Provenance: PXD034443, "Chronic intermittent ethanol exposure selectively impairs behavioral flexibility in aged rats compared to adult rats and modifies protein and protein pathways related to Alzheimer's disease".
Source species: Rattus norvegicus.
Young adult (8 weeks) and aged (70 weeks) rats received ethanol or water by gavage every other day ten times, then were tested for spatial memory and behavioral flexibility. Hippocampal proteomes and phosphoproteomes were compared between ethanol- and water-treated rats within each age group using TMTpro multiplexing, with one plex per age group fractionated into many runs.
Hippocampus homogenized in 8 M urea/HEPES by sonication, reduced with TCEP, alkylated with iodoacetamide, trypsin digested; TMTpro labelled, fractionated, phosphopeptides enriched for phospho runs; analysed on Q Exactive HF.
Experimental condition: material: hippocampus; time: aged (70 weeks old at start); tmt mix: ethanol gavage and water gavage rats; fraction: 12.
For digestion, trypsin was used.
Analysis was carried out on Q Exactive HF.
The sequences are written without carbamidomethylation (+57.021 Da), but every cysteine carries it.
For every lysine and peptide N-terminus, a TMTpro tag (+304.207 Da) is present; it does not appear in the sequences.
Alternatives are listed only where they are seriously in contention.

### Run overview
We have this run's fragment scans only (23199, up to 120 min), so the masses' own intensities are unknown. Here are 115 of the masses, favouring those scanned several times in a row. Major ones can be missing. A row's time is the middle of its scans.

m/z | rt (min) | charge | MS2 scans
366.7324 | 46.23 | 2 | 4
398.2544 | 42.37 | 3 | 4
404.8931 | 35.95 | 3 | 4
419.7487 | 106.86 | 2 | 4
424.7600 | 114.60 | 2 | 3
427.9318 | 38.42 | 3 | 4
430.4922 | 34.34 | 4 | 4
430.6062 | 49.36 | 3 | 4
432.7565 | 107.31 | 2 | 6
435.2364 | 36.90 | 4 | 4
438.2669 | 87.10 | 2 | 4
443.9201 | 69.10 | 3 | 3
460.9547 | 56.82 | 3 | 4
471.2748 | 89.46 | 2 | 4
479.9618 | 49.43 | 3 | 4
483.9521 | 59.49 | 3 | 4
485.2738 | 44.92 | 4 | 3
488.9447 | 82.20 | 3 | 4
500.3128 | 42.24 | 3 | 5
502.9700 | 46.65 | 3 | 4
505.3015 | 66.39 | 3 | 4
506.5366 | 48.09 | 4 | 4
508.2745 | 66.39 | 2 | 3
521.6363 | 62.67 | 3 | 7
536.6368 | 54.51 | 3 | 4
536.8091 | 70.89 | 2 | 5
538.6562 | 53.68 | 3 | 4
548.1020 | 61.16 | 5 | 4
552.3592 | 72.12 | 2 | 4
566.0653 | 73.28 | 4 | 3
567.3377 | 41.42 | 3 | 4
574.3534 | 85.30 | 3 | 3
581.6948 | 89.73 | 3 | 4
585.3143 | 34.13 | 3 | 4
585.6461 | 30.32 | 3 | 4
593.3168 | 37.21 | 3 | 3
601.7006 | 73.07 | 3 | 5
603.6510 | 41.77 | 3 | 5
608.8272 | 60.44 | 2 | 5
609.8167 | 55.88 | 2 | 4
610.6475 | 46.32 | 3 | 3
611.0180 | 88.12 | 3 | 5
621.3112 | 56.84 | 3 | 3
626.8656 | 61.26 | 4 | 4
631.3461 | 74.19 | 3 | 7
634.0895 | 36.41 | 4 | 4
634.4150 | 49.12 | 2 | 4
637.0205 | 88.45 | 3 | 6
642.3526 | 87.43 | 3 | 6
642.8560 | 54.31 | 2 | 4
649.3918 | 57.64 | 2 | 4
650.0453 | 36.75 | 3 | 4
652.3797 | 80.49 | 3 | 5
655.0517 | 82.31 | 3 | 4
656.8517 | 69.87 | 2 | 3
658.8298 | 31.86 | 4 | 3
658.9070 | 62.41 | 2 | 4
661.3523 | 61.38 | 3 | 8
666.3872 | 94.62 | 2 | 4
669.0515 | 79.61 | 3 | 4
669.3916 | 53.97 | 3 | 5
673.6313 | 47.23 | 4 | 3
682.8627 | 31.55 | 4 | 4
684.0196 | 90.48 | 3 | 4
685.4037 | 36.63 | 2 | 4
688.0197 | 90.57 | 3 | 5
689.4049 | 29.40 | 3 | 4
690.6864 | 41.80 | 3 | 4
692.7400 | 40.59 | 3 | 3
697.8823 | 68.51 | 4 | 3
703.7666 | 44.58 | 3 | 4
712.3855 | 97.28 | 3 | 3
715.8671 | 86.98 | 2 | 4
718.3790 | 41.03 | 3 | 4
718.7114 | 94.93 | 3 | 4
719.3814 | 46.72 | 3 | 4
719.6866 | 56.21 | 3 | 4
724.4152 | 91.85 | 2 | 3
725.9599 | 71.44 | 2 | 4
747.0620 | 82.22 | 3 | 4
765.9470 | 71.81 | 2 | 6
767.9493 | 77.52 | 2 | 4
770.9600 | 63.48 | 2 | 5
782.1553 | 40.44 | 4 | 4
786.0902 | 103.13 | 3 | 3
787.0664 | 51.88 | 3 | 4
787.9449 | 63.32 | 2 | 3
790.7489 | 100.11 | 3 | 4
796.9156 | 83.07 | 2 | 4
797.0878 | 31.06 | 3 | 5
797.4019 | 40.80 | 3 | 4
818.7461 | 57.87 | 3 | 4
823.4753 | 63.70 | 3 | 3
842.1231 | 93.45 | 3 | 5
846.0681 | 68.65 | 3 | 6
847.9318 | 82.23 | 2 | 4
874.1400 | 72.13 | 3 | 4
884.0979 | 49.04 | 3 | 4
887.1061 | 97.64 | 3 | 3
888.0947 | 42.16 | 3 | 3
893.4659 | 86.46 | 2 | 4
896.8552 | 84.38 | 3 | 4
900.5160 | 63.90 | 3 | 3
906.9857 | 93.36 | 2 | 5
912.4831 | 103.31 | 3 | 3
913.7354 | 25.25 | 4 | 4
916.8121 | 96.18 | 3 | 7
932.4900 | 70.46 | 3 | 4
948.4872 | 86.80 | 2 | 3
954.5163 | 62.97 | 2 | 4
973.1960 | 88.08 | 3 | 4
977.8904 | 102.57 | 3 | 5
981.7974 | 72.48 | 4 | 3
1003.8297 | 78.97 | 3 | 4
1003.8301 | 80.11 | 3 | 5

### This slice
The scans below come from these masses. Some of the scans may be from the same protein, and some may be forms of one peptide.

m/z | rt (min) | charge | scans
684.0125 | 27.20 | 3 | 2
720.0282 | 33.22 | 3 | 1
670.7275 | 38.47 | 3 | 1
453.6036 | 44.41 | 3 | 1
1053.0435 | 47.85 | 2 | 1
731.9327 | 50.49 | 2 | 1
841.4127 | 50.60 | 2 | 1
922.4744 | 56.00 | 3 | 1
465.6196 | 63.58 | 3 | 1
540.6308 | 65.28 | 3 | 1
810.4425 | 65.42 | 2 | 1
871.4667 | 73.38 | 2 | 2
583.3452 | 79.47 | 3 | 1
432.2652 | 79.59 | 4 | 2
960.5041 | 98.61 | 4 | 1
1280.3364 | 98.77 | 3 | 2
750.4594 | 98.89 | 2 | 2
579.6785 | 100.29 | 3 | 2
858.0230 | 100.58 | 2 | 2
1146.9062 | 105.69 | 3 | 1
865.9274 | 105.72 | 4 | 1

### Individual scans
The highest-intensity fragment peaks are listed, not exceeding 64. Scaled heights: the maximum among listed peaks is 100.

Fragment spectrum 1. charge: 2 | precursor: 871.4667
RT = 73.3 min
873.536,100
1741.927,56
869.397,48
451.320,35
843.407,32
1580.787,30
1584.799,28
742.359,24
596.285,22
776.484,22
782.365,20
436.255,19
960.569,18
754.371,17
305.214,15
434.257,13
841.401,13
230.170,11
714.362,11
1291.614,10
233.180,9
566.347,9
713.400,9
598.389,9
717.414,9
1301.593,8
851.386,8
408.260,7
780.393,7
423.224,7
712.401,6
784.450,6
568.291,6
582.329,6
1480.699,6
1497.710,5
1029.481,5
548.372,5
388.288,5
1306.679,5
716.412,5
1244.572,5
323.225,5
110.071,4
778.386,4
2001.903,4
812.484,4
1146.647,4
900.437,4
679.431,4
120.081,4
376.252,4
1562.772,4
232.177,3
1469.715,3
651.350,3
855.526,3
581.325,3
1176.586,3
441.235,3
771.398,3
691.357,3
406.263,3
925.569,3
Annotation: y1 +K = 451.320 | y2 +D = 566.347 | y3 +L = 679.431 | y4 +P = 776.484 | y5 +P = 873.536 | y6 +S = 960.569 | y7 +W = 1146.647 | y8 +C = 1306.679 | b1 +M = 436.255 | b2 +C = 596.285 | b3 +W = 782.365 | b4 +S = 869.397 | b7 +PPL = 1176.586 | b8 +D = 1291.614 | y5-H2O = 855.526 | b4-H2O = 851.386 | a1 = 408.260 | a2 = 568.291 | a3 = 754.371 | a4 = 841.401 | parent = 1741.927 | internal-PPLD = 423.224 | tag ion = 305.214
Possible peptides: {"MCWSPPLDK": "99%"}
Protein: Glutaminase kidney isoform, mitochondrial (Gls, P13264)

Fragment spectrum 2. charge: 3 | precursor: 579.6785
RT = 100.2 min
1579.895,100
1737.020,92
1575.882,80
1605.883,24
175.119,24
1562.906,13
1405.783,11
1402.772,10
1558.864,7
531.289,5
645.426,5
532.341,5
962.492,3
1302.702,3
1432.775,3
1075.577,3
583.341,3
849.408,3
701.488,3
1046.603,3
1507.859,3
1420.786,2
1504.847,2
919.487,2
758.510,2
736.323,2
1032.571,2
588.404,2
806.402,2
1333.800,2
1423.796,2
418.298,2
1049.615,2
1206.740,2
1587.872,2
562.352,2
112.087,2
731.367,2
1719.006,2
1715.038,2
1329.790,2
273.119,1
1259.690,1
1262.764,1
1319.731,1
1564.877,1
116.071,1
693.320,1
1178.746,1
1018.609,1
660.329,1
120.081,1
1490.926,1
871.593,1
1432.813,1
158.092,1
Annotation: nothing assigned
Possible peptides: not identified

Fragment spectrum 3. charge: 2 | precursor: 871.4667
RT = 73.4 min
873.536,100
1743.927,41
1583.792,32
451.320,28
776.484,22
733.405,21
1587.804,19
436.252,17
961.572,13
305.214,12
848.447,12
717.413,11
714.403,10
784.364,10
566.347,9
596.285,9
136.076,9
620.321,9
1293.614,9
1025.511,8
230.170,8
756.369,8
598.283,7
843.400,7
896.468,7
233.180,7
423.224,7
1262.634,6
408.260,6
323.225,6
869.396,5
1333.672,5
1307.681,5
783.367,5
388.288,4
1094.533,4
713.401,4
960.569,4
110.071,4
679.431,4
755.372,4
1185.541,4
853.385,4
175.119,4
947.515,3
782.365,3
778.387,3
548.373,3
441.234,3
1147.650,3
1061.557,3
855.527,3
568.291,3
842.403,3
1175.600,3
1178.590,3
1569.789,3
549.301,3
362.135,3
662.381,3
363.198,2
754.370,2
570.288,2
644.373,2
The same precursor as scan 1 and at about the same time. Shared peaks include scan 1's b3, b4, y1, y2, y3, y4, y5 and y6.
Annotation: y1 +K = 451.320 | y2 +D = 566.347 | y3 +L = 679.431 | y4 +P = 776.484 | y5 +P = 873.536 | y6 +S = 960.569 | b1 +M = 436.252 | b2 +C = 596.285 | b3 +W = 782.365 | b4 +S = 869.396 | y5-H2O = 855.527 | a1 = 408.260 | a2 = 568.291 | a3 = 754.370 | internal-PPLD = 423.224 | tag ion = 305.214
Possible peptides: {"MCWSPPLDK": "99%"}
Protein: Glutaminase kidney isoform, mitochondrial (Gls, P13264)

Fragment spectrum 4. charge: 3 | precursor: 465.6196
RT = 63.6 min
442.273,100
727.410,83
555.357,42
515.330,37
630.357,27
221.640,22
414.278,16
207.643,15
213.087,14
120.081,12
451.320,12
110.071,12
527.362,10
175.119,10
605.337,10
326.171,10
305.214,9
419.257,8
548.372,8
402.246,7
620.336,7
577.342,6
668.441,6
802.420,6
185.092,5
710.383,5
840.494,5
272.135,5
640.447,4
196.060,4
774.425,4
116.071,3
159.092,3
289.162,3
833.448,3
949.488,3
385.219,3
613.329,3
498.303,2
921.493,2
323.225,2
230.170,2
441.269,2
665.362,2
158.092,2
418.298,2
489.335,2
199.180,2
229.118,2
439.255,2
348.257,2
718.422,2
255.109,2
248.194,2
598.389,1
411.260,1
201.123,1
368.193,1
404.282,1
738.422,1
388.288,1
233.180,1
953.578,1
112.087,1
Annotation: nothing assigned
Possible peptides: none found

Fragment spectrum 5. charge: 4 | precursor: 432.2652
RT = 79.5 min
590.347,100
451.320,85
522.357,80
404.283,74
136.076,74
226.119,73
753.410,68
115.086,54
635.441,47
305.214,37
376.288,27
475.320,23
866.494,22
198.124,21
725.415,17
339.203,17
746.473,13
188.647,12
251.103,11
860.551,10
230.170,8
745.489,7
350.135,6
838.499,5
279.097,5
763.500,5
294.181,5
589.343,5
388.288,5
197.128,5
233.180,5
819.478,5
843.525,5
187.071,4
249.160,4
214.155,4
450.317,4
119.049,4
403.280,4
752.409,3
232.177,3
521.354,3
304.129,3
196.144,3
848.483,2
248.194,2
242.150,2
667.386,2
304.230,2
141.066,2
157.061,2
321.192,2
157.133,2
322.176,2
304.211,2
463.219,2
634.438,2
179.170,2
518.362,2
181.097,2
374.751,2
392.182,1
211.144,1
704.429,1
Annotation: y1 +K = 451.320 | y2 +A = 522.357 | y3 +L = 635.441 | y4 +Q = 763.500 | y5 +P = 860.551 | b1 +V = 404.283 | b2 +A = 475.320 | b3 +D = 590.347 | b4 +Y = 753.410 | b5 +I = 866.494 | y4-H2O = 745.489 | y4-NH3 = 746.473 | y5-NH3 = 843.525 | b5-H2O = 848.483 | a1 = 376.288 | a4 = 725.415 | a5 = 838.499 | internal-AD = 187.071 | internal-PQ-CO = 198.124 | internal-IP = 211.144 | internal-QL-CO = 214.155 | internal-PQ = 226.119 | internal-QL = 242.150 | internal-DY-CO = 251.103 | internal-DY = 279.097 | internal-IPQ = 339.203 | internal-ADY = 350.135 | internal-DYI = 392.182 | internal-ADYI = 463.219 | Imm-Y = 136.076 | tag ion = 305.214
Possible peptides: {"VADYIPQLAK": "99%"}
Protein: Glutaminase kidney isoform, mitochondrial (Gls, P13264)

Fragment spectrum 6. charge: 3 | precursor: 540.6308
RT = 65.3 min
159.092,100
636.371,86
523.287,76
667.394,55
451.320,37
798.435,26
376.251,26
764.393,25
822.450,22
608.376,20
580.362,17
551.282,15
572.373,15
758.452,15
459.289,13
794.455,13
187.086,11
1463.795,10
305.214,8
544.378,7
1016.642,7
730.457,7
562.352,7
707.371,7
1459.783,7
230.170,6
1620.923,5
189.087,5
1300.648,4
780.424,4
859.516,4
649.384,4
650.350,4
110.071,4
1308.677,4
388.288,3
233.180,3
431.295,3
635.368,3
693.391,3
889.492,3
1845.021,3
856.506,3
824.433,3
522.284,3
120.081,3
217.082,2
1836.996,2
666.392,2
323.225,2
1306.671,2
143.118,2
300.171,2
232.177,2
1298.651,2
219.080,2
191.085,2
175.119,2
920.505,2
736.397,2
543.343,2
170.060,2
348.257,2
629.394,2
Annotation: y1 +K = 451.320 | y2 +E = 580.362 | y3 +S = 667.394 | y4 +M = 798.435 | b1 +A = 376.251 | b2 +M[Oxidation] = 523.287 | b3 +L = 636.371 | b4 +W = 822.450 | y2-H2O = 562.352 | y3-H2O = 649.384 | y4-H2O = 780.424 | b2-CH4SO = 459.289 | b3-CH4SO = 572.373 | b4-CH4SO = 758.452 | b5-CH4SO = 889.492 | a1 = 348.257 | a3 = 608.376 | a4 = 794.455 | internal-SE-CO = 189.087 | internal-MS-CO = 191.085 | internal-SE = 217.082 | internal-MS = 219.080 | internal-LW = 300.171 | Imm-W = 159.092 | tag ion = 305.214
Possible peptides: {"AM[Oxidation]LWMSEK": "99%"}
Protein: ATP-dependent 6-phosphofructokinase, liver type (Pfkl, P30835)

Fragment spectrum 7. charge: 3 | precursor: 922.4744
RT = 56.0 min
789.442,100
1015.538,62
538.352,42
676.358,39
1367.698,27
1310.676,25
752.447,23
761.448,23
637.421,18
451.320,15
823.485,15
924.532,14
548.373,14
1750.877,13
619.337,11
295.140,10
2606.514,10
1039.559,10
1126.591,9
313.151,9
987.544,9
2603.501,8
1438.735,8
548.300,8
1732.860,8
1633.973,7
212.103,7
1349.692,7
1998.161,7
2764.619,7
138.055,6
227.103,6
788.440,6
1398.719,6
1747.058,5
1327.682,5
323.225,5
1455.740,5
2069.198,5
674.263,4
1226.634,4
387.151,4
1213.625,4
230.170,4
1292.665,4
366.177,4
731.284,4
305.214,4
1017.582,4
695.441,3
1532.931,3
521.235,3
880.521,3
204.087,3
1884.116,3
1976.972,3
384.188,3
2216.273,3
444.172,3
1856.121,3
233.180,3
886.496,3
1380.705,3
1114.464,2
Annotation: y1 +K = 451.320 | y2 +S = 538.352 | y3 +V = 637.421 | y4 +D = 752.447 | y5 +A = 823.485 | y6 +T = 924.532 | y7 +D = 1039.559 | y8 +S = 1126.591 | y9 +S = 1213.625 | y10 +P = 1310.676 | y11 +G = 1367.698 | y12 +A = 1438.735 | y15 +PNT = 1750.877 | y17 +PE = 1976.972 | b3 +GGE = 548.300 | b4 +A = 619.337 | b5 +G = 676.358 | b6 +L = 789.442 | b7 +P = 886.496 | b8 +E = 1015.538 | b10 +PN = 1226.634 | b11 +T = 1327.682 | b12 +A = 1398.719 | b13 +G = 1455.740 | y10-H2O = 1292.665 | y11-H2O = 1349.692 | y15-H2O = 1732.860 | b12-H2O = 1380.705 | a6 = 761.448 | a8 = 987.544 | internal-PN = 212.103 | internal-PE = 227.103 | internal-PNT-H2O = 295.140 | internal-PNT = 313.151 | internal-PNTA = 384.188 | internal-PSSD = 387.151 | tag ion = 305.214
Possible peptides: {"GGEAGLPEPNTAGPSSDTADVSK": "99%"}
Protein: NHS-like 1 (Nhsl1, A0A8I6ASC1)

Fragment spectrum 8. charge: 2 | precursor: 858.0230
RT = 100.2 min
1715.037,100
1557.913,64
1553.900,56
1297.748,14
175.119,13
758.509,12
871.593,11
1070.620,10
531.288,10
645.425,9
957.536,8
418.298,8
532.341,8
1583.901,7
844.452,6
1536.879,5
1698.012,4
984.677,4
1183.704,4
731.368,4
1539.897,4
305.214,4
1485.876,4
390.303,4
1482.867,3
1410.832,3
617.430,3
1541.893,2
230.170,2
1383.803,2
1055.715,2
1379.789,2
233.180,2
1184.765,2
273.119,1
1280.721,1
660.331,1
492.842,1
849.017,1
Annotation: y1 +R = 175.119 | y5 = 531.288 | y6 +E = 660.331 | y7 +A = 731.368 | y8 +I = 844.452 | y9 +I = 957.536 | y10 +I = 1070.620 | y11 +I = 1183.704 | y12 +N = 1297.748 | b1 +L = 418.298 | b2 +N = 532.341 | b3 +I = 645.425 | b4 +I = 758.509 | b5 +I = 871.593 | b6 +I = 984.677 | b7 +A = 1055.715 | b8 +E = 1184.765 | y2-NH3 = 273.119 | y12-NH3 = 1280.721 | a1 = 390.303 | a3 = 617.430 | parent-H2O++ = 849.017 | parent = 1715.037 | tag ion = 305.214
Possible peptides: {"LNIIIIAEGAIDR": "99%"}
Protein: ATP-dependent 6-phosphofructokinase, liver type (Pfkl, P30835)

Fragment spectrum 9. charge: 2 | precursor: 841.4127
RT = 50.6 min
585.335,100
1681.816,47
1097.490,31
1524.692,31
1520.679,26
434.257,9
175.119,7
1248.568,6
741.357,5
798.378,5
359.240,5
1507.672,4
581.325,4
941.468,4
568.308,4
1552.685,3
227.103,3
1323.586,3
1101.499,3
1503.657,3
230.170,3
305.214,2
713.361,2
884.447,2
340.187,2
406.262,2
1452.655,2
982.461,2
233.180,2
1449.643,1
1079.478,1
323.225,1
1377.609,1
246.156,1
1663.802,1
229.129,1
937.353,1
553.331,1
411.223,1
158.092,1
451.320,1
Annotation: y1 +R = 175.119 | y2 +A = 246.156 | y3 +I = 359.240 | y5 +PE = 585.335 | y8 +PSD = 884.447 | y9 +G = 941.468 | y10 +C = 1101.499 | y11 +F = 1248.568 | b1 +E = 434.257 | b2 +F = 581.325 | b3 +C = 741.357 | b4 +G = 798.378 | b6 +PS = 982.461 | b7 +D = 1097.490 | b9 +PE = 1323.586 | y1-NH3 = 158.092 | y2-NH3 = 229.129 | y5-NH3 = 568.308 | b7-H2O = 1079.478 | a1 = 406.262 | a2 = 553.331 | a3 = 713.361 | parent = 1681.816 | internal-PE = 227.103 | internal-PEI = 340.187 | internal-PEIA = 411.223 | tag ion = 305.214
Possible peptides: {"EFCGPSDPEIAR": "99%"}
Protein: Nucleoside diphosphate kinase homolog 7 (Nme7, Q9QXL7)

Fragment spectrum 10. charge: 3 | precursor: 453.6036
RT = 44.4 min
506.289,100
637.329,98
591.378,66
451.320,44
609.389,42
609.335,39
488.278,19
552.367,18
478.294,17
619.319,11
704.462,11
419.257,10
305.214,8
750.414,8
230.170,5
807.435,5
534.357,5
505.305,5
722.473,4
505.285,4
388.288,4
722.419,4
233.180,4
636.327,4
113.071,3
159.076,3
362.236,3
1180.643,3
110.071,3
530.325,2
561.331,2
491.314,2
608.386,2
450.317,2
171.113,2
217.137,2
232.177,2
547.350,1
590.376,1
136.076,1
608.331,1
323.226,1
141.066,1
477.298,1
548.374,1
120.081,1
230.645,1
Annotation: y1 +K = 451.320 | y2 +T = 552.367 | y3 +G = 609.389 | y4 +L = 722.473 | b1 +G = 362.236 | b2 +G = 419.257 | b3 +S = 506.289 | b4 +M = 637.329 | b5 +L = 750.414 | b6 +G = 807.435 | y2-H2O = 534.357 | y3-H2O = 591.378 | y4-H2O = 704.462 | b3-H2O = 488.278 | b4-H2O = 619.319 | a3 = 478.294 | a4 = 609.335 | a5 = 722.419 | internal-GT-H2O = 141.066 | internal-GT = 159.076 | internal-LG = 171.113 | tag ion = 305.214
Possible peptides: {"GGSMLGTK": "99%"}
Protein: ATP-dependent 6-phosphofructokinase, liver type (Pfkl, P30835)

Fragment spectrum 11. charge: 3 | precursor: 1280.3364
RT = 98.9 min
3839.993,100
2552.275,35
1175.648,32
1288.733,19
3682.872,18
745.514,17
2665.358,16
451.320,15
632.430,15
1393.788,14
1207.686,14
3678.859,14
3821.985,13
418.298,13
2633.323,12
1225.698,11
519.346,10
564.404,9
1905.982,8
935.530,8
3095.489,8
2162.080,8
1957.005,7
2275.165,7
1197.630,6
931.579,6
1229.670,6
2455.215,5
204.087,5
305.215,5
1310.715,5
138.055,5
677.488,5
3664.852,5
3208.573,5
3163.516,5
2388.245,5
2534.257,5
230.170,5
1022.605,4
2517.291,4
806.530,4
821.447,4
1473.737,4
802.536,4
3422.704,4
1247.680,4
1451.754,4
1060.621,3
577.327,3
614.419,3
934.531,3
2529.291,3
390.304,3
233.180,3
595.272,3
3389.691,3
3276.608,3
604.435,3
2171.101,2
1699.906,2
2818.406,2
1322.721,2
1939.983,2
Annotation: y1 +K = 451.320 | y2 +L = 564.404 | y3 +I = 677.488 | y4 +E = 806.530 | y6 +SE = 1022.605 | y8 +GQ = 1207.686 | y9 +D = 1322.721 | y10 +E = 1451.754 | y14 = 1957.005 | y16 +VD = 2171.101 | b1 +L = 418.298 | b2 +T = 519.346 | b3 +I = 632.430 | b4 +I = 745.514 | b5 +G = 802.536 | b6 +E = 931.579 | b7 +E = 1060.621 | b8 +D = 1175.648 | b9 +L = 1288.733 | b17 = 2162.080 | b18 +L = 2275.165 | b19 +I = 2388.245 | b20 +E = 2517.291 | y14-NH3 = 1939.983 | y20-NH3 = 2534.257 | b3-H2O = 614.419 | a1 = 390.304 | a3 = 604.435 | internal-PPGEVD = 595.272 | tag ion = 305.215
Possible peptides: {"LTIIGEEDLPPGEVDQELIEDGQSEEILK + a sodium ion in place of a proton (+21.982 Da) (site open)": "90%"}
Protein: 3'(2'),5'-bisphosphate nucleotidase 1 (Bpnt1, Q9Z1N4)

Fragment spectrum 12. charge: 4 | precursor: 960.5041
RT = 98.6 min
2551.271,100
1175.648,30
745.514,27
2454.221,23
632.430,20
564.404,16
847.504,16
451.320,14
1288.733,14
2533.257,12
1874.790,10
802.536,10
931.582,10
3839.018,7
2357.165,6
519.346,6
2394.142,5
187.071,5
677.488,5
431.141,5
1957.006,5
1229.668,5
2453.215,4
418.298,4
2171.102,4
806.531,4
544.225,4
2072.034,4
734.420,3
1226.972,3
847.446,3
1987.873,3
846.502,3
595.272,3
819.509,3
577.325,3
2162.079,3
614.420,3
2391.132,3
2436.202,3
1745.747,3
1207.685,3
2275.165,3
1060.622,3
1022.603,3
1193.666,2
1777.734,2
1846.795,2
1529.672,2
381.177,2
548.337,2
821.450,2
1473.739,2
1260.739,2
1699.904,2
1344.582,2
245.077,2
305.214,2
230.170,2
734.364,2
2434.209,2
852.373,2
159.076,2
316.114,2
The same neutral mass as scan 11, in a different charge state and at about the same time. A modification may sit on another residue here, which would move the fragments between the two sites. Shared peaks include scan 11's y1, y2, y3, y4, y6, y8, y14 and y16.
Annotation: y1 +K = 451.320 | y2 +L = 564.404 | y3 +I = 677.488 | y4 +E = 806.531 | y6 +SE = 1022.603 | y8 +GQ = 1207.685 | y10 +ED[Cation:Na] = 1473.739 | y12 +LI = 1699.904 | y14 +QE = 1957.006 | y15 +D = 2072.034 | y16 +V = 2171.102 | y18 +GE = 2357.165 | y19 +P = 2454.221 | y20 +P = 2551.271 | b1 +L = 418.298 | b2 +T = 519.346 | b3 +I = 632.430 | b4 +I = 745.514 | b5 +G = 802.536 | b6 +E = 931.582 | b7 +E = 1060.622 | b8 +D = 1175.648 | b9 +L = 1288.733 | y19-H2O = 2436.202 | y20-H2O = 2533.257 | b3-H2O = 614.420 | a9 = 1260.739 | parent = 3839.018 | internal-GE-CO = 159.076 | internal-GE = 187.071 | internal-ED = 245.077 | internal-GEE = 316.114 | internal-PPGE = 381.177 | internal-GEED = 431.141 | internal-PPGEVD = 595.272 | tag ion = 305.214
Possible peptides: {"LTIIGEEDLPPGEVDQELIEDGQSEEILK + a sodium ion in place of a proton (+21.982 Da) (site open)": "90%"}
Protein: 3'(2'),5'-bisphosphate nucleotidase 1 (Bpnt1, Q9Z1N4)

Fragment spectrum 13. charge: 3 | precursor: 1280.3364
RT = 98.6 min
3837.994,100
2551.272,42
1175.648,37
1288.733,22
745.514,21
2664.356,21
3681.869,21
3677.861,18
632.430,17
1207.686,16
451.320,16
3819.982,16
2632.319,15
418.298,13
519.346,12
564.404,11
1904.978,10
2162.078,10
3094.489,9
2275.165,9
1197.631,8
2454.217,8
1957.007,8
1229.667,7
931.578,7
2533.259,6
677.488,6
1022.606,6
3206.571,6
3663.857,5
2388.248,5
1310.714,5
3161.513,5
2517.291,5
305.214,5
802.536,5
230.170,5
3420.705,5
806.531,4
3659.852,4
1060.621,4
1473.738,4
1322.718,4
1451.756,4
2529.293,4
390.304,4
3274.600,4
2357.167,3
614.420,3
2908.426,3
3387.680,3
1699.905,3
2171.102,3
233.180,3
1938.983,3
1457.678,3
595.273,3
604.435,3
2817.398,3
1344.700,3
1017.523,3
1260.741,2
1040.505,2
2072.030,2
Same precursor as scan 11 and at about the same time. Shared peaks include that scan's y3, y4, y6, y8, y9, y10, y14 and y16.
Annotation: y1 +K = 451.320 | y2 +L = 564.404 | y3 +I = 677.488 | y4 +E = 806.531 | y6 +SE = 1022.606 | y8 +GQ = 1207.686 | y9 +D = 1322.718 | y10 +E = 1451.756 | y14 = 1957.007 | y15 +D = 2072.030 | y16 +V = 2171.102 | y18 +GE = 2357.167 | y19 +P = 2454.217 | y20 +P = 2551.272 | y21 +L = 2664.356 | y23 +ED = 2908.426 | y25 +GE = 3094.489 | b1 +L = 418.298 | b2 +T = 519.346 | b3 +I = 632.430 | b4 +I = 745.514 | b5 +G = 802.536 | b6 +E = 931.578 | b7 +E = 1060.621 | b8 +D = 1175.648 | b9 +L = 1288.733 | b17 = 2162.078 | b18 +L = 2275.165 | b19 +I = 2388.248 | b20 +E = 2517.291 | b21 +D = 2632.319 | b23 +GQ = 2817.398 | y14-H2O = 1938.983 | y20-H2O = 2533.259 | b3-H2O = 614.420 | a1 = 390.304 | a3 = 604.435 | a9 = 1260.741 | internal-PPGEVD = 595.273 | tag ion = 305.214
Possible peptides: {"LTIIGEEDLPPGEVDQELIEDGQSEEILK and a sodium ion in place of a proton (+21.982 Da), position not fixed by the fragments": "90%"}
Protein: 3'(2'),5'-bisphosphate nucleotidase 1 (Bpnt1, Q9Z1N4)

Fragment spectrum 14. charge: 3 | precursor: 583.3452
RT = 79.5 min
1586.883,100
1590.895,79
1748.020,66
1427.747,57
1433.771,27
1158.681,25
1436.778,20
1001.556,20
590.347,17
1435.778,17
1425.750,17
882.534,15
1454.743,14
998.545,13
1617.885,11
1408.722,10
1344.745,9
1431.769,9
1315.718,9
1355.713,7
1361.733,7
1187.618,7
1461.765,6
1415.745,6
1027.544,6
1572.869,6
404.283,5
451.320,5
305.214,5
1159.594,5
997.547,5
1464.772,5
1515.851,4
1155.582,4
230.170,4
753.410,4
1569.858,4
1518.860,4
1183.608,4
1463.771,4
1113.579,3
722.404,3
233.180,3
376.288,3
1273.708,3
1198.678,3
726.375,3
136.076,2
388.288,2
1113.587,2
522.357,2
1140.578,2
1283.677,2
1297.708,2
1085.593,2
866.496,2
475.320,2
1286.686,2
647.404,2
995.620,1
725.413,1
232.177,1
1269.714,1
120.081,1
Annotation: nothing assigned
Possible peptides: no confident match

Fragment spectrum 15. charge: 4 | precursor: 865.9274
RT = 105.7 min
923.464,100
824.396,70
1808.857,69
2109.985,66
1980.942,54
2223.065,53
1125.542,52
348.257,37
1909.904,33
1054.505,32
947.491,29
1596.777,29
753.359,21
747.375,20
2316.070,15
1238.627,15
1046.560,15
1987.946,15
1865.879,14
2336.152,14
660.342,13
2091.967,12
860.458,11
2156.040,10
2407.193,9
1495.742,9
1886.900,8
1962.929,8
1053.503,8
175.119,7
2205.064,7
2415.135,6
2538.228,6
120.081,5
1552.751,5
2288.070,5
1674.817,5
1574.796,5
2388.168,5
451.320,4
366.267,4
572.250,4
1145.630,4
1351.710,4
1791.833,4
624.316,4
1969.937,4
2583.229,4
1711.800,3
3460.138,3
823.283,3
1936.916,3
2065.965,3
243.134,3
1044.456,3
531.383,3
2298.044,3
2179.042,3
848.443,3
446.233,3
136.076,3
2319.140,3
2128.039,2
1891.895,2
Annotation: y1 +R = 175.119 | y6 = 660.342 | y7 +S = 747.375 | y8 +L = 860.458 | y9 +S = 947.491 | y10 +V = 1046.560 | y11 +V = 1145.630 | y15 = 1574.796 | y16 +D[Cation:Na] = 1711.800 | y17 +P = 1808.857 | y18 +T = 1909.904 | y19 +A = 1980.942 | y20 +E = 2109.985 | y21 +L = 2223.065 | y22 +L = 2336.152 | y23 +A = 2407.193 | y24 +M = 2538.228 | b3 +MGM = 624.316 | b4 +E = 753.359 | b5 +A = 824.396 | b6 +V = 923.464 | b7 +M = 1054.505 | b8 +A = 1125.542 | b9 +L = 1238.627 | b10 +L = 1351.710 | b15 = 1886.900 | b16 +T = 1987.946 | b18 +PA = 2156.040 | b19 +C = 2316.070 | b20 +V = 2415.135 | y17-NH3 = 1791.833 | y18-H2O = 1891.895 | y19-H2O = 1962.929 | y20-H2O = 2091.967 | y21-H2O = 2205.064 | y22-NH3 = 2319.140 | b16-H2O = 1969.937 | b19-H2O = 2298.044 | b22-H2O = 2583.229 | a18 = 2128.039 | a19 = 2288.070 | internal-LE = 243.134
Possible peptides: {"MGMEAVMALLEATPDTPACVVSLSGNQSVR and a sodium ion in place of a proton (+21.982 Da), position not fixed by the fragments": "90%"}
Protein: ATP-dependent 6-phosphofructokinase, liver type (Pfkl, P30835)

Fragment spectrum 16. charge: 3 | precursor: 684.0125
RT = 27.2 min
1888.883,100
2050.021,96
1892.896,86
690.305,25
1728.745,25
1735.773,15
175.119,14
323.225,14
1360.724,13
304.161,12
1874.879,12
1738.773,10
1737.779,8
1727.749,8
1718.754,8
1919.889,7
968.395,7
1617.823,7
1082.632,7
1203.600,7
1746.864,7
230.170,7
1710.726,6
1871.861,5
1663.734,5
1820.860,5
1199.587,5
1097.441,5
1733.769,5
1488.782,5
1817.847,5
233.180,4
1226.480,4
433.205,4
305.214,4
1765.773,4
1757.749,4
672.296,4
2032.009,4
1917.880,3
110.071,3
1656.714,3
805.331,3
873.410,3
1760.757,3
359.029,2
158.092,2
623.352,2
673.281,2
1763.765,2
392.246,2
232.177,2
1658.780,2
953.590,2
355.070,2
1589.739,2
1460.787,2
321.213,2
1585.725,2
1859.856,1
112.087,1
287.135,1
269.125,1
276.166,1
Annotation: y1 +R = 175.119 | y2 +E = 304.161 | y3 +E = 433.205 | y5 +QE = 690.305 | y6 +D = 805.331 | y7 +Y = 968.395 | y8 +E = 1097.441 | y9 +E = 1226.480 | y10 +K = 1658.780 | b1 +S = 392.246 | b3 +KE = 953.590 | b4 +E = 1082.632 | b5++ +Y = 623.352 | b6 +D = 1360.724 | b7 +Q = 1488.782 | b8 +E = 1617.823 | b9 +E = 1746.864 | y1-NH3 = 158.092 | y2-NH3 = 287.135 | y5-H2O = 672.296 | y5-NH3 = 673.281 | a7 = 1460.787 | parent = 2050.021 | Imm-R-NH3 = 112.087 | tag ion = 305.214
Possible peptides: {"SKEEYDQEEER": "99%"}
Protein: Cilia- and flagella-associated protein 36 (Cfap36, Q4V8E4)

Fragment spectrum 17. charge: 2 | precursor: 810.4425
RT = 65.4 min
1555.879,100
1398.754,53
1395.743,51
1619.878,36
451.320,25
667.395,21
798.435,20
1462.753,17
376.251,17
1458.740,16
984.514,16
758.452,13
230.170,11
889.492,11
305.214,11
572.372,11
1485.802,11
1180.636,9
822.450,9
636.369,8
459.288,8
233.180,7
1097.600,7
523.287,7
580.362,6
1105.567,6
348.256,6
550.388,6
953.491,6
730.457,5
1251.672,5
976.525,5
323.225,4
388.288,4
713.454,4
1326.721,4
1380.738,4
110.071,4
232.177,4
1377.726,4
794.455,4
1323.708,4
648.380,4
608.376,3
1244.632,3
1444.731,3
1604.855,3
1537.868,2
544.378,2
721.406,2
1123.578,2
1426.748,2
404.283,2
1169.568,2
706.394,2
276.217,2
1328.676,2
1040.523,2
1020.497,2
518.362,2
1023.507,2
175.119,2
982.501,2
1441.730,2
Same neutral mass as scan 6, at another charge and at about the same time. Shared peaks include that scan's b1, b2, b3, b4, y1, y2, y3 and y4.
Annotation: y1 +K = 451.320 | y2 +E = 580.362 | y3 +S = 667.395 | y4 +M = 798.435 | y5 +W = 984.514 | y6 +L = 1097.600 | y7 +M[Oxidation] = 1244.632 | b1 +A = 376.251 | b2 +M[Oxidation] = 523.287 | b3 +L = 636.369 | b4 +W = 822.450 | b5 +M = 953.491 | b6 +S = 1040.523 | b7 +E = 1169.568 | y7-CH4SO = 1180.636 | b2-CH4SO = 459.288 | b3-CH4SO = 572.372 | b4-CH4SO = 758.452 | b5-CH4SO = 889.492 | b6-CH4SO = 976.525 | b7-CH4SO = 1105.567 | a1 = 348.256 | a3 = 608.376 | a4 = 794.455 | parent = 1619.878 | tag ion = 305.214
Possible peptides: {"AM[Oxidation]LWMSEK": "99%"}
Protein: ATP-dependent 6-phosphofructokinase, liver type (Pfkl, P30835)

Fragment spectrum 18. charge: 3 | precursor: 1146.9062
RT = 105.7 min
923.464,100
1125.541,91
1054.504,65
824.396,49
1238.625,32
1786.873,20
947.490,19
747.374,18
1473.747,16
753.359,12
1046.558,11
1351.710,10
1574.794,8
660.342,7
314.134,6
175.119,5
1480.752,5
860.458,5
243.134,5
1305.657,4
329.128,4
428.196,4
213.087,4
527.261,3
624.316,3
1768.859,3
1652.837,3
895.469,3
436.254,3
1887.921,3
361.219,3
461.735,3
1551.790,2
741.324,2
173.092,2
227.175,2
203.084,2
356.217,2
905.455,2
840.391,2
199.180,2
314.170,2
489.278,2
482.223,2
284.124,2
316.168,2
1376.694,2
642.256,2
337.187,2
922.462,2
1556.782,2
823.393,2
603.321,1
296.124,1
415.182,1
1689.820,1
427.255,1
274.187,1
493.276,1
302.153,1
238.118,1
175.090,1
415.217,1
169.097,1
Against scan 15, the neutral mass is about 21.98 Da lighter. The peaks in common include that scan's b10, y1, y6, y7, y8, y9, y10 and y15. Shifted by that mass: scan 15's y16 to 1689.820, y17 to 1786.873, y18 to 1887.921.
Annotation: y1 +R = 175.119 | y2 +V = 274.187 | y3 +S = 361.219 | y4 +Q = 489.278 | y5 +N = 603.321 | y6 +G = 660.342 | y7 +S = 747.374 | y8 +L = 860.458 | y9 +S = 947.490 | y10 +V = 1046.558 | y12 +CV = 1305.657 | y13 +A = 1376.694 | y14 +P = 1473.747 | y15 +T = 1574.794 | y16 +D = 1689.820 | y17 +P = 1786.873 | y18 +T = 1887.921 | b1 +M = 436.254 | b2 +G = 493.276 | b3 +M = 624.316 | b4 +E = 753.359 | b5 +A = 824.396 | b6 +V = 923.464 | b7 +M = 1054.504 | b8 +A = 1125.541 | b9 +L = 1238.625 | b10 +L = 1351.710 | b11 +E = 1480.752 | b12 +A = 1551.790 | b13 +T = 1652.837 | y15-H2O = 1556.782 | y17-H2O = 1768.859 | b6-H2O = 905.455 | a6 = 895.469 | internal-PA = 169.097 | internal-AT = 173.092 | internal-MA-CO = 175.090 | internal-LL-CO = 199.180 | internal-MA = 203.084 | internal-PD = 213.087 | internal-LL = 227.175 | internal-LE = 243.134 | internal-TPD-H2O = 296.124 | internal-AVM = 302.153 | internal-TPD = 314.134 | internal-LEA = 314.170 | internal-MAL = 316.168 | internal-PAC = 329.128 | internal-LLE = 356.217 | internal-TPDT = 415.182 | internal-LEAT = 415.217 | internal-ALLE = 427.255 | internal-PACV = 428.196 | internal-PDTPA = 482.223 | internal-PACVV = 527.261 | internal-PDTPAC = 642.256
Possible peptides: {"MGMEAVMALLEATPDTPACVVSLSGNQSVR": "99%"}
Protein: ATP-dependent 6-phosphofructokinase, liver type (Pfkl, P30835)

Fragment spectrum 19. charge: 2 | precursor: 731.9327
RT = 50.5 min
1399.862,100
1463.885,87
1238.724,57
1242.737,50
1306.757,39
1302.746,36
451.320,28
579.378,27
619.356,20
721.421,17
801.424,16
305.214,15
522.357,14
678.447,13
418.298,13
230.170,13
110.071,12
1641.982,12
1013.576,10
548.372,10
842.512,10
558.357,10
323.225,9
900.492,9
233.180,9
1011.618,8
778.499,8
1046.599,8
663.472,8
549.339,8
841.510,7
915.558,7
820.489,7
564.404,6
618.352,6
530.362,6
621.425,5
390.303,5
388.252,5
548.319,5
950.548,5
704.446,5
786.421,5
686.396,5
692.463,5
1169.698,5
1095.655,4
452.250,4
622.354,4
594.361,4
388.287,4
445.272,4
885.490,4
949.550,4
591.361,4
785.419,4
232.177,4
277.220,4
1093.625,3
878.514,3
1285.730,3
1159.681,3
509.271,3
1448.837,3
Annotation: y1 +K = 451.320 | y2 +A = 522.357 | y3 +G = 579.378 | y4 +V = 678.447 | y5 +Y = 841.510 | y7 +GI = 1011.618 | b1 +M[Oxidation] = 452.250 | b2 +G = 509.271 | b3 +I = 622.354 | b4 +Y = 785.419 | b2-CH4SO = 445.272 | b3-CH4SO = 558.357 | b4-CH4SO = 721.421 | b5-CH4SO = 820.489 | a3 = 594.361 | tag ion = 305.214
Possible peptides: {"M[Oxidation]GIYVGAK": "90%"}
Protein: ATP-dependent 6-phosphofructokinase, liver type (Pfkl, P30835)

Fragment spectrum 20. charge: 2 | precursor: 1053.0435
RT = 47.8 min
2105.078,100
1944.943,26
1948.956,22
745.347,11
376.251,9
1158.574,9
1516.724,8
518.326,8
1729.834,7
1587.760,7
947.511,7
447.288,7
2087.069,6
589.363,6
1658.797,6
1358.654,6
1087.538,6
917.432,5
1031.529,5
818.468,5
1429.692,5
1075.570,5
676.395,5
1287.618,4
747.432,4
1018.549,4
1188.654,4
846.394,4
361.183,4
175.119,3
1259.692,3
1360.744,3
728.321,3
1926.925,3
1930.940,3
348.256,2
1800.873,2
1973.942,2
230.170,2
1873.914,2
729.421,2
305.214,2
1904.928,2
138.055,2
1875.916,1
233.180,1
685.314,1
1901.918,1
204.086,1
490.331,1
Annotation: y1 +R = 175.119 | y3 +GE = 361.183 | y7 = 745.347 | y8 +T = 846.394 | y9 +A = 917.432 | y11 +GI = 1087.538 | y12 +A = 1158.574 | y13 +E = 1287.618 | y14 +A = 1358.654 | y15 +A = 1429.692 | y16 +S = 1516.724 | y17 +A = 1587.760 | y18 +A = 1658.797 | y19 +A = 1729.834 | b1 +A = 376.251 | b2 +A = 447.288 | b3 +A = 518.326 | b4 +A = 589.363 | b5 +S = 676.395 | b6 +A = 747.432 | b7 +A = 818.468 | b8 +E = 947.511 | b9 +A = 1018.549 | b10 +G = 1075.570 | b11 +I = 1188.654 | b12 +A = 1259.692 | b13 +T = 1360.744 | y7-NH3 = 728.321 | b6-H2O = 729.421 | a1 = 348.256 | a3 = 490.331 | parent = 2105.078 | tag ion = 305.214
Possible peptides: {"AAAASAAEAGIATPGTEGER": "99%"}
Protein: 26S proteasome non-ATPase regulatory subunit 4 (Psmd4, A6K2U1)

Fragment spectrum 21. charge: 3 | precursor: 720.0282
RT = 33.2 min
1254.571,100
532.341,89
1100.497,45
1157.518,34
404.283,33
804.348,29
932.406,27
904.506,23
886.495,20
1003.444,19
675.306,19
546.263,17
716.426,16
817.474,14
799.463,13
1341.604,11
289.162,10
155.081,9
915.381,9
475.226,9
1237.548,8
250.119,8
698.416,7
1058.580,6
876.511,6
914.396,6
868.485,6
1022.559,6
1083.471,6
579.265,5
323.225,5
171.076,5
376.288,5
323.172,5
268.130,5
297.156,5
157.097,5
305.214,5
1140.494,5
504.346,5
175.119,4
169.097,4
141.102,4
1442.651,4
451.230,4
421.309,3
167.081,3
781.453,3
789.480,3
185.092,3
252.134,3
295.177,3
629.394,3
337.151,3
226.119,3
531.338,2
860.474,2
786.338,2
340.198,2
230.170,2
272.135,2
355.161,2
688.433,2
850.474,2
Annotation: y1 +R = 175.119 | y2 +N = 289.162 | y4 +GE = 475.226 | y5 +A = 546.263 | y6 +E = 675.306 | y7 +E = 804.348 | y8 +Q = 932.406 | y9 +A = 1003.444 | y10 +P = 1100.497 | y11 +G = 1157.518 | y11++ = 579.265 | y12 +P = 1254.571 | y13 +S = 1341.604 | y14 +T = 1442.651 | b1 +V = 404.283 | b2 +Q = 532.341 | b3 +P = 629.394 | b4 +S = 716.426 | b5 +T = 817.474 | b6 +S = 904.506 | b8 +PG = 1058.580 | y2-NH3 = 272.135 | y7-H2O = 786.338 | y8-H2O = 914.396 | y8-NH3 = 915.381 | y10-NH3 = 1083.471 | y11-NH3 = 1140.494 | y12-NH3 = 1237.548 | b4-H2O = 698.416 | b5-H2O = 799.463 | b6-H2O = 886.495 | a1 = 376.288 | a2 = 504.346 | a4 = 688.433 | a5 = 789.480 | a6 = 876.511 | internal-PA-CO = 141.102 | internal-PG = 155.081 | internal-PS-CO = 157.097 | internal-PS-H2O = 167.081 | internal-PA = 169.097 | internal-PS = 185.092 | internal-QP = 226.119 | internal-PGP = 252.134 | internal-PAQ = 297.156 | internal-PGPA = 323.172 | internal-PGPAQ = 451.230 | tag ion = 305.214
Possible peptides: {"VQPSTSPGPAQEEAGENR": "99%"}
Protein: NHS-like 1 (Nhsl1, A0A8I6ASC1)

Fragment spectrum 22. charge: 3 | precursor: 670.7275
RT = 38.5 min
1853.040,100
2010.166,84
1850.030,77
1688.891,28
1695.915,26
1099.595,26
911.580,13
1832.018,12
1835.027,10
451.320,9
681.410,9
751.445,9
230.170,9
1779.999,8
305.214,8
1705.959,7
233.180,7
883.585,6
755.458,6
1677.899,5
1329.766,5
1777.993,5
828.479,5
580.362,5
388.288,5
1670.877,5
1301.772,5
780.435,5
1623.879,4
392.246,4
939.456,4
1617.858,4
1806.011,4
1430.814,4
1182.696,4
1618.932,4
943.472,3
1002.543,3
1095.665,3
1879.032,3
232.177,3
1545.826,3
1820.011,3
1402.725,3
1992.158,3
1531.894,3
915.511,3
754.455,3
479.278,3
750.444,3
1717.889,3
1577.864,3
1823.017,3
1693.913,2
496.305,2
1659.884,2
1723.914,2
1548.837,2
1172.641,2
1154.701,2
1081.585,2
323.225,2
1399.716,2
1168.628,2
Annotation: y1 +K = 451.320 | y2 +E = 580.362 | y3 +T = 681.410 | y4 +F = 828.479 | y5 +S = 915.511 | y6 +S = 1002.543 | y7 +P = 1099.595 | y8 +K = 1531.894 | y9 +S = 1618.932 | b1 +S = 392.246 | b2 +S = 479.278 | b3 +K = 911.580 | b5 +PS = 1095.665 | b6 +S = 1182.696 | b7 +F = 1329.766 | b8 +T = 1430.814 | b9++ +E = 780.435 | y7-H2O = 1081.585 | b4-NH3++ = 496.305 | a3 = 883.585 | a6 = 1154.701 | a7 = 1301.772 | parent = 2010.166 | tag ion = 305.214
Possible peptides: {"SSKPSSFTEK": "99%"}
Protein: Rho GTPase activating protein 32 (Arhgap32, A0ABK0LN08)

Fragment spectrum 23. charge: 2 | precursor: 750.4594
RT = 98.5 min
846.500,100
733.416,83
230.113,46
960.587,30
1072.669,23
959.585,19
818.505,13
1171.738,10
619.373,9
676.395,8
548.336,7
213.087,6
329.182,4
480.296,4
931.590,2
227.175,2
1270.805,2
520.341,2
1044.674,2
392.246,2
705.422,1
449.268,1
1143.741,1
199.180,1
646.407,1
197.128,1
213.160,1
Annotation: y2 +PN = 230.113 | y3 +V = 329.182 | b1 +S = 392.246 | b2 +G = 449.268 | b3 +V = 548.336 | b4 +A = 619.373 | b5 +G = 676.395 | b6 +G = 733.416 | b7 +I = 846.500 | b8 +L = 959.585 | b9 +L = 1072.669 | b10 +V = 1171.738 | b11 +V = 1270.805 | y2-NH3 = 213.087 | a3 = 520.341 | a6 = 705.422 | a7 = 818.505 | a8 = 931.590 | a9 = 1044.674 | a10 = 1143.741 | internal-VP = 197.128 | internal-IL-CO = 199.180 | internal-LV = 213.160 | internal-IL = 227.175
Possible peptides: {"SGVAGGILLVVPN": "99%"}
Protein: Glutaminase kidney isoform, mitochondrial (Gls, P13264)

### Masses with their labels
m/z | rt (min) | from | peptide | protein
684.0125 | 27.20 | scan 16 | SKEEYDQEEER | Cfap36
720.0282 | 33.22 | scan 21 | VQPSTSPGPAQEEAGENR | Nhsl1
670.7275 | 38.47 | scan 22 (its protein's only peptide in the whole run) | SSKPSSFTEK | Arhgap32 (rests on one peptide)
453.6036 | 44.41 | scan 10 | GGSMLGTK | Pfkl
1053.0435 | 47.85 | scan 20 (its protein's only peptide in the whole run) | AAAASAAEAGIATPGTEGER | Psmd4 (rests on one peptide)
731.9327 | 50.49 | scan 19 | M[Oxidation]GIYVGAK | Pfkl
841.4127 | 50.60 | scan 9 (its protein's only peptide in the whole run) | EFCGPSDPEIAR | Nme7 (rests on one peptide)
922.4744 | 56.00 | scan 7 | GGEAGLPEPNTAGPSSDTADVSK | Nhsl1
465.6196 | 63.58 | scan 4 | unknown | -
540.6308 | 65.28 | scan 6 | AM[Oxidation]LWMSEK | Pfkl
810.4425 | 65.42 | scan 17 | AM[Oxidation]LWMSEK | Pfkl
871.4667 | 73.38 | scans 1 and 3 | MCWSPPLDK | Gls
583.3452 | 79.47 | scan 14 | unknown | -
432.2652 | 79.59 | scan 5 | VADYIPQLAK | Gls
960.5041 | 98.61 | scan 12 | LTIIGEEDLPPGEVDQELIEDGQSEEILK with a sodium ion in place of a proton (+21.982 Da) (unlocalised) | Bpnt1
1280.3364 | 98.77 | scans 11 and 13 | LTIIGEEDLPPGEVDQELIEDGQSEEILK, carrying a sodium ion in place of a proton (+21.982 Da) at an undetermined site | Bpnt1
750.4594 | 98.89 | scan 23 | SGVAGGILLVVPN | Gls
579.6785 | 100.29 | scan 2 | unknown | -
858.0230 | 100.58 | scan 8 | LNIIIIAEGAIDR | Pfkl
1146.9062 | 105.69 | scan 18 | MGMEAVMALLEATPDTPACVVSLSGNQSVR | Pfkl
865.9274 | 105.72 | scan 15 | MGMEAVMALLEATPDTPACVVSLSGNQSVR with a sodium ion in place of a proton (+21.982 Da); the site is not settled | Pfkl

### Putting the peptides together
- Scans 1, 3, 5 and 23: 3 peptides of Glutaminase kidney isoform, mitochondrial (Gls, P13264). These scans cover residues 251-260, 487-499 and 504-512 of its 674 residues.
- Scans 6, 8, 10, 15, 17, 18 and 19: 5 peptides of ATP-dependent 6-phosphofructokinase, liver type (Pfkl, P30835). These scans cover residues 40-47, 257-269, 316-345, 462-469 and 682-689 of its 780 residues.
- Scans 7 and 21: 2 peptides of NHS-like 1 (Nhsl1, A0A8I6ASC1). These scans cover residues 1354-1371 and 1386-1408 of its 1667 residues.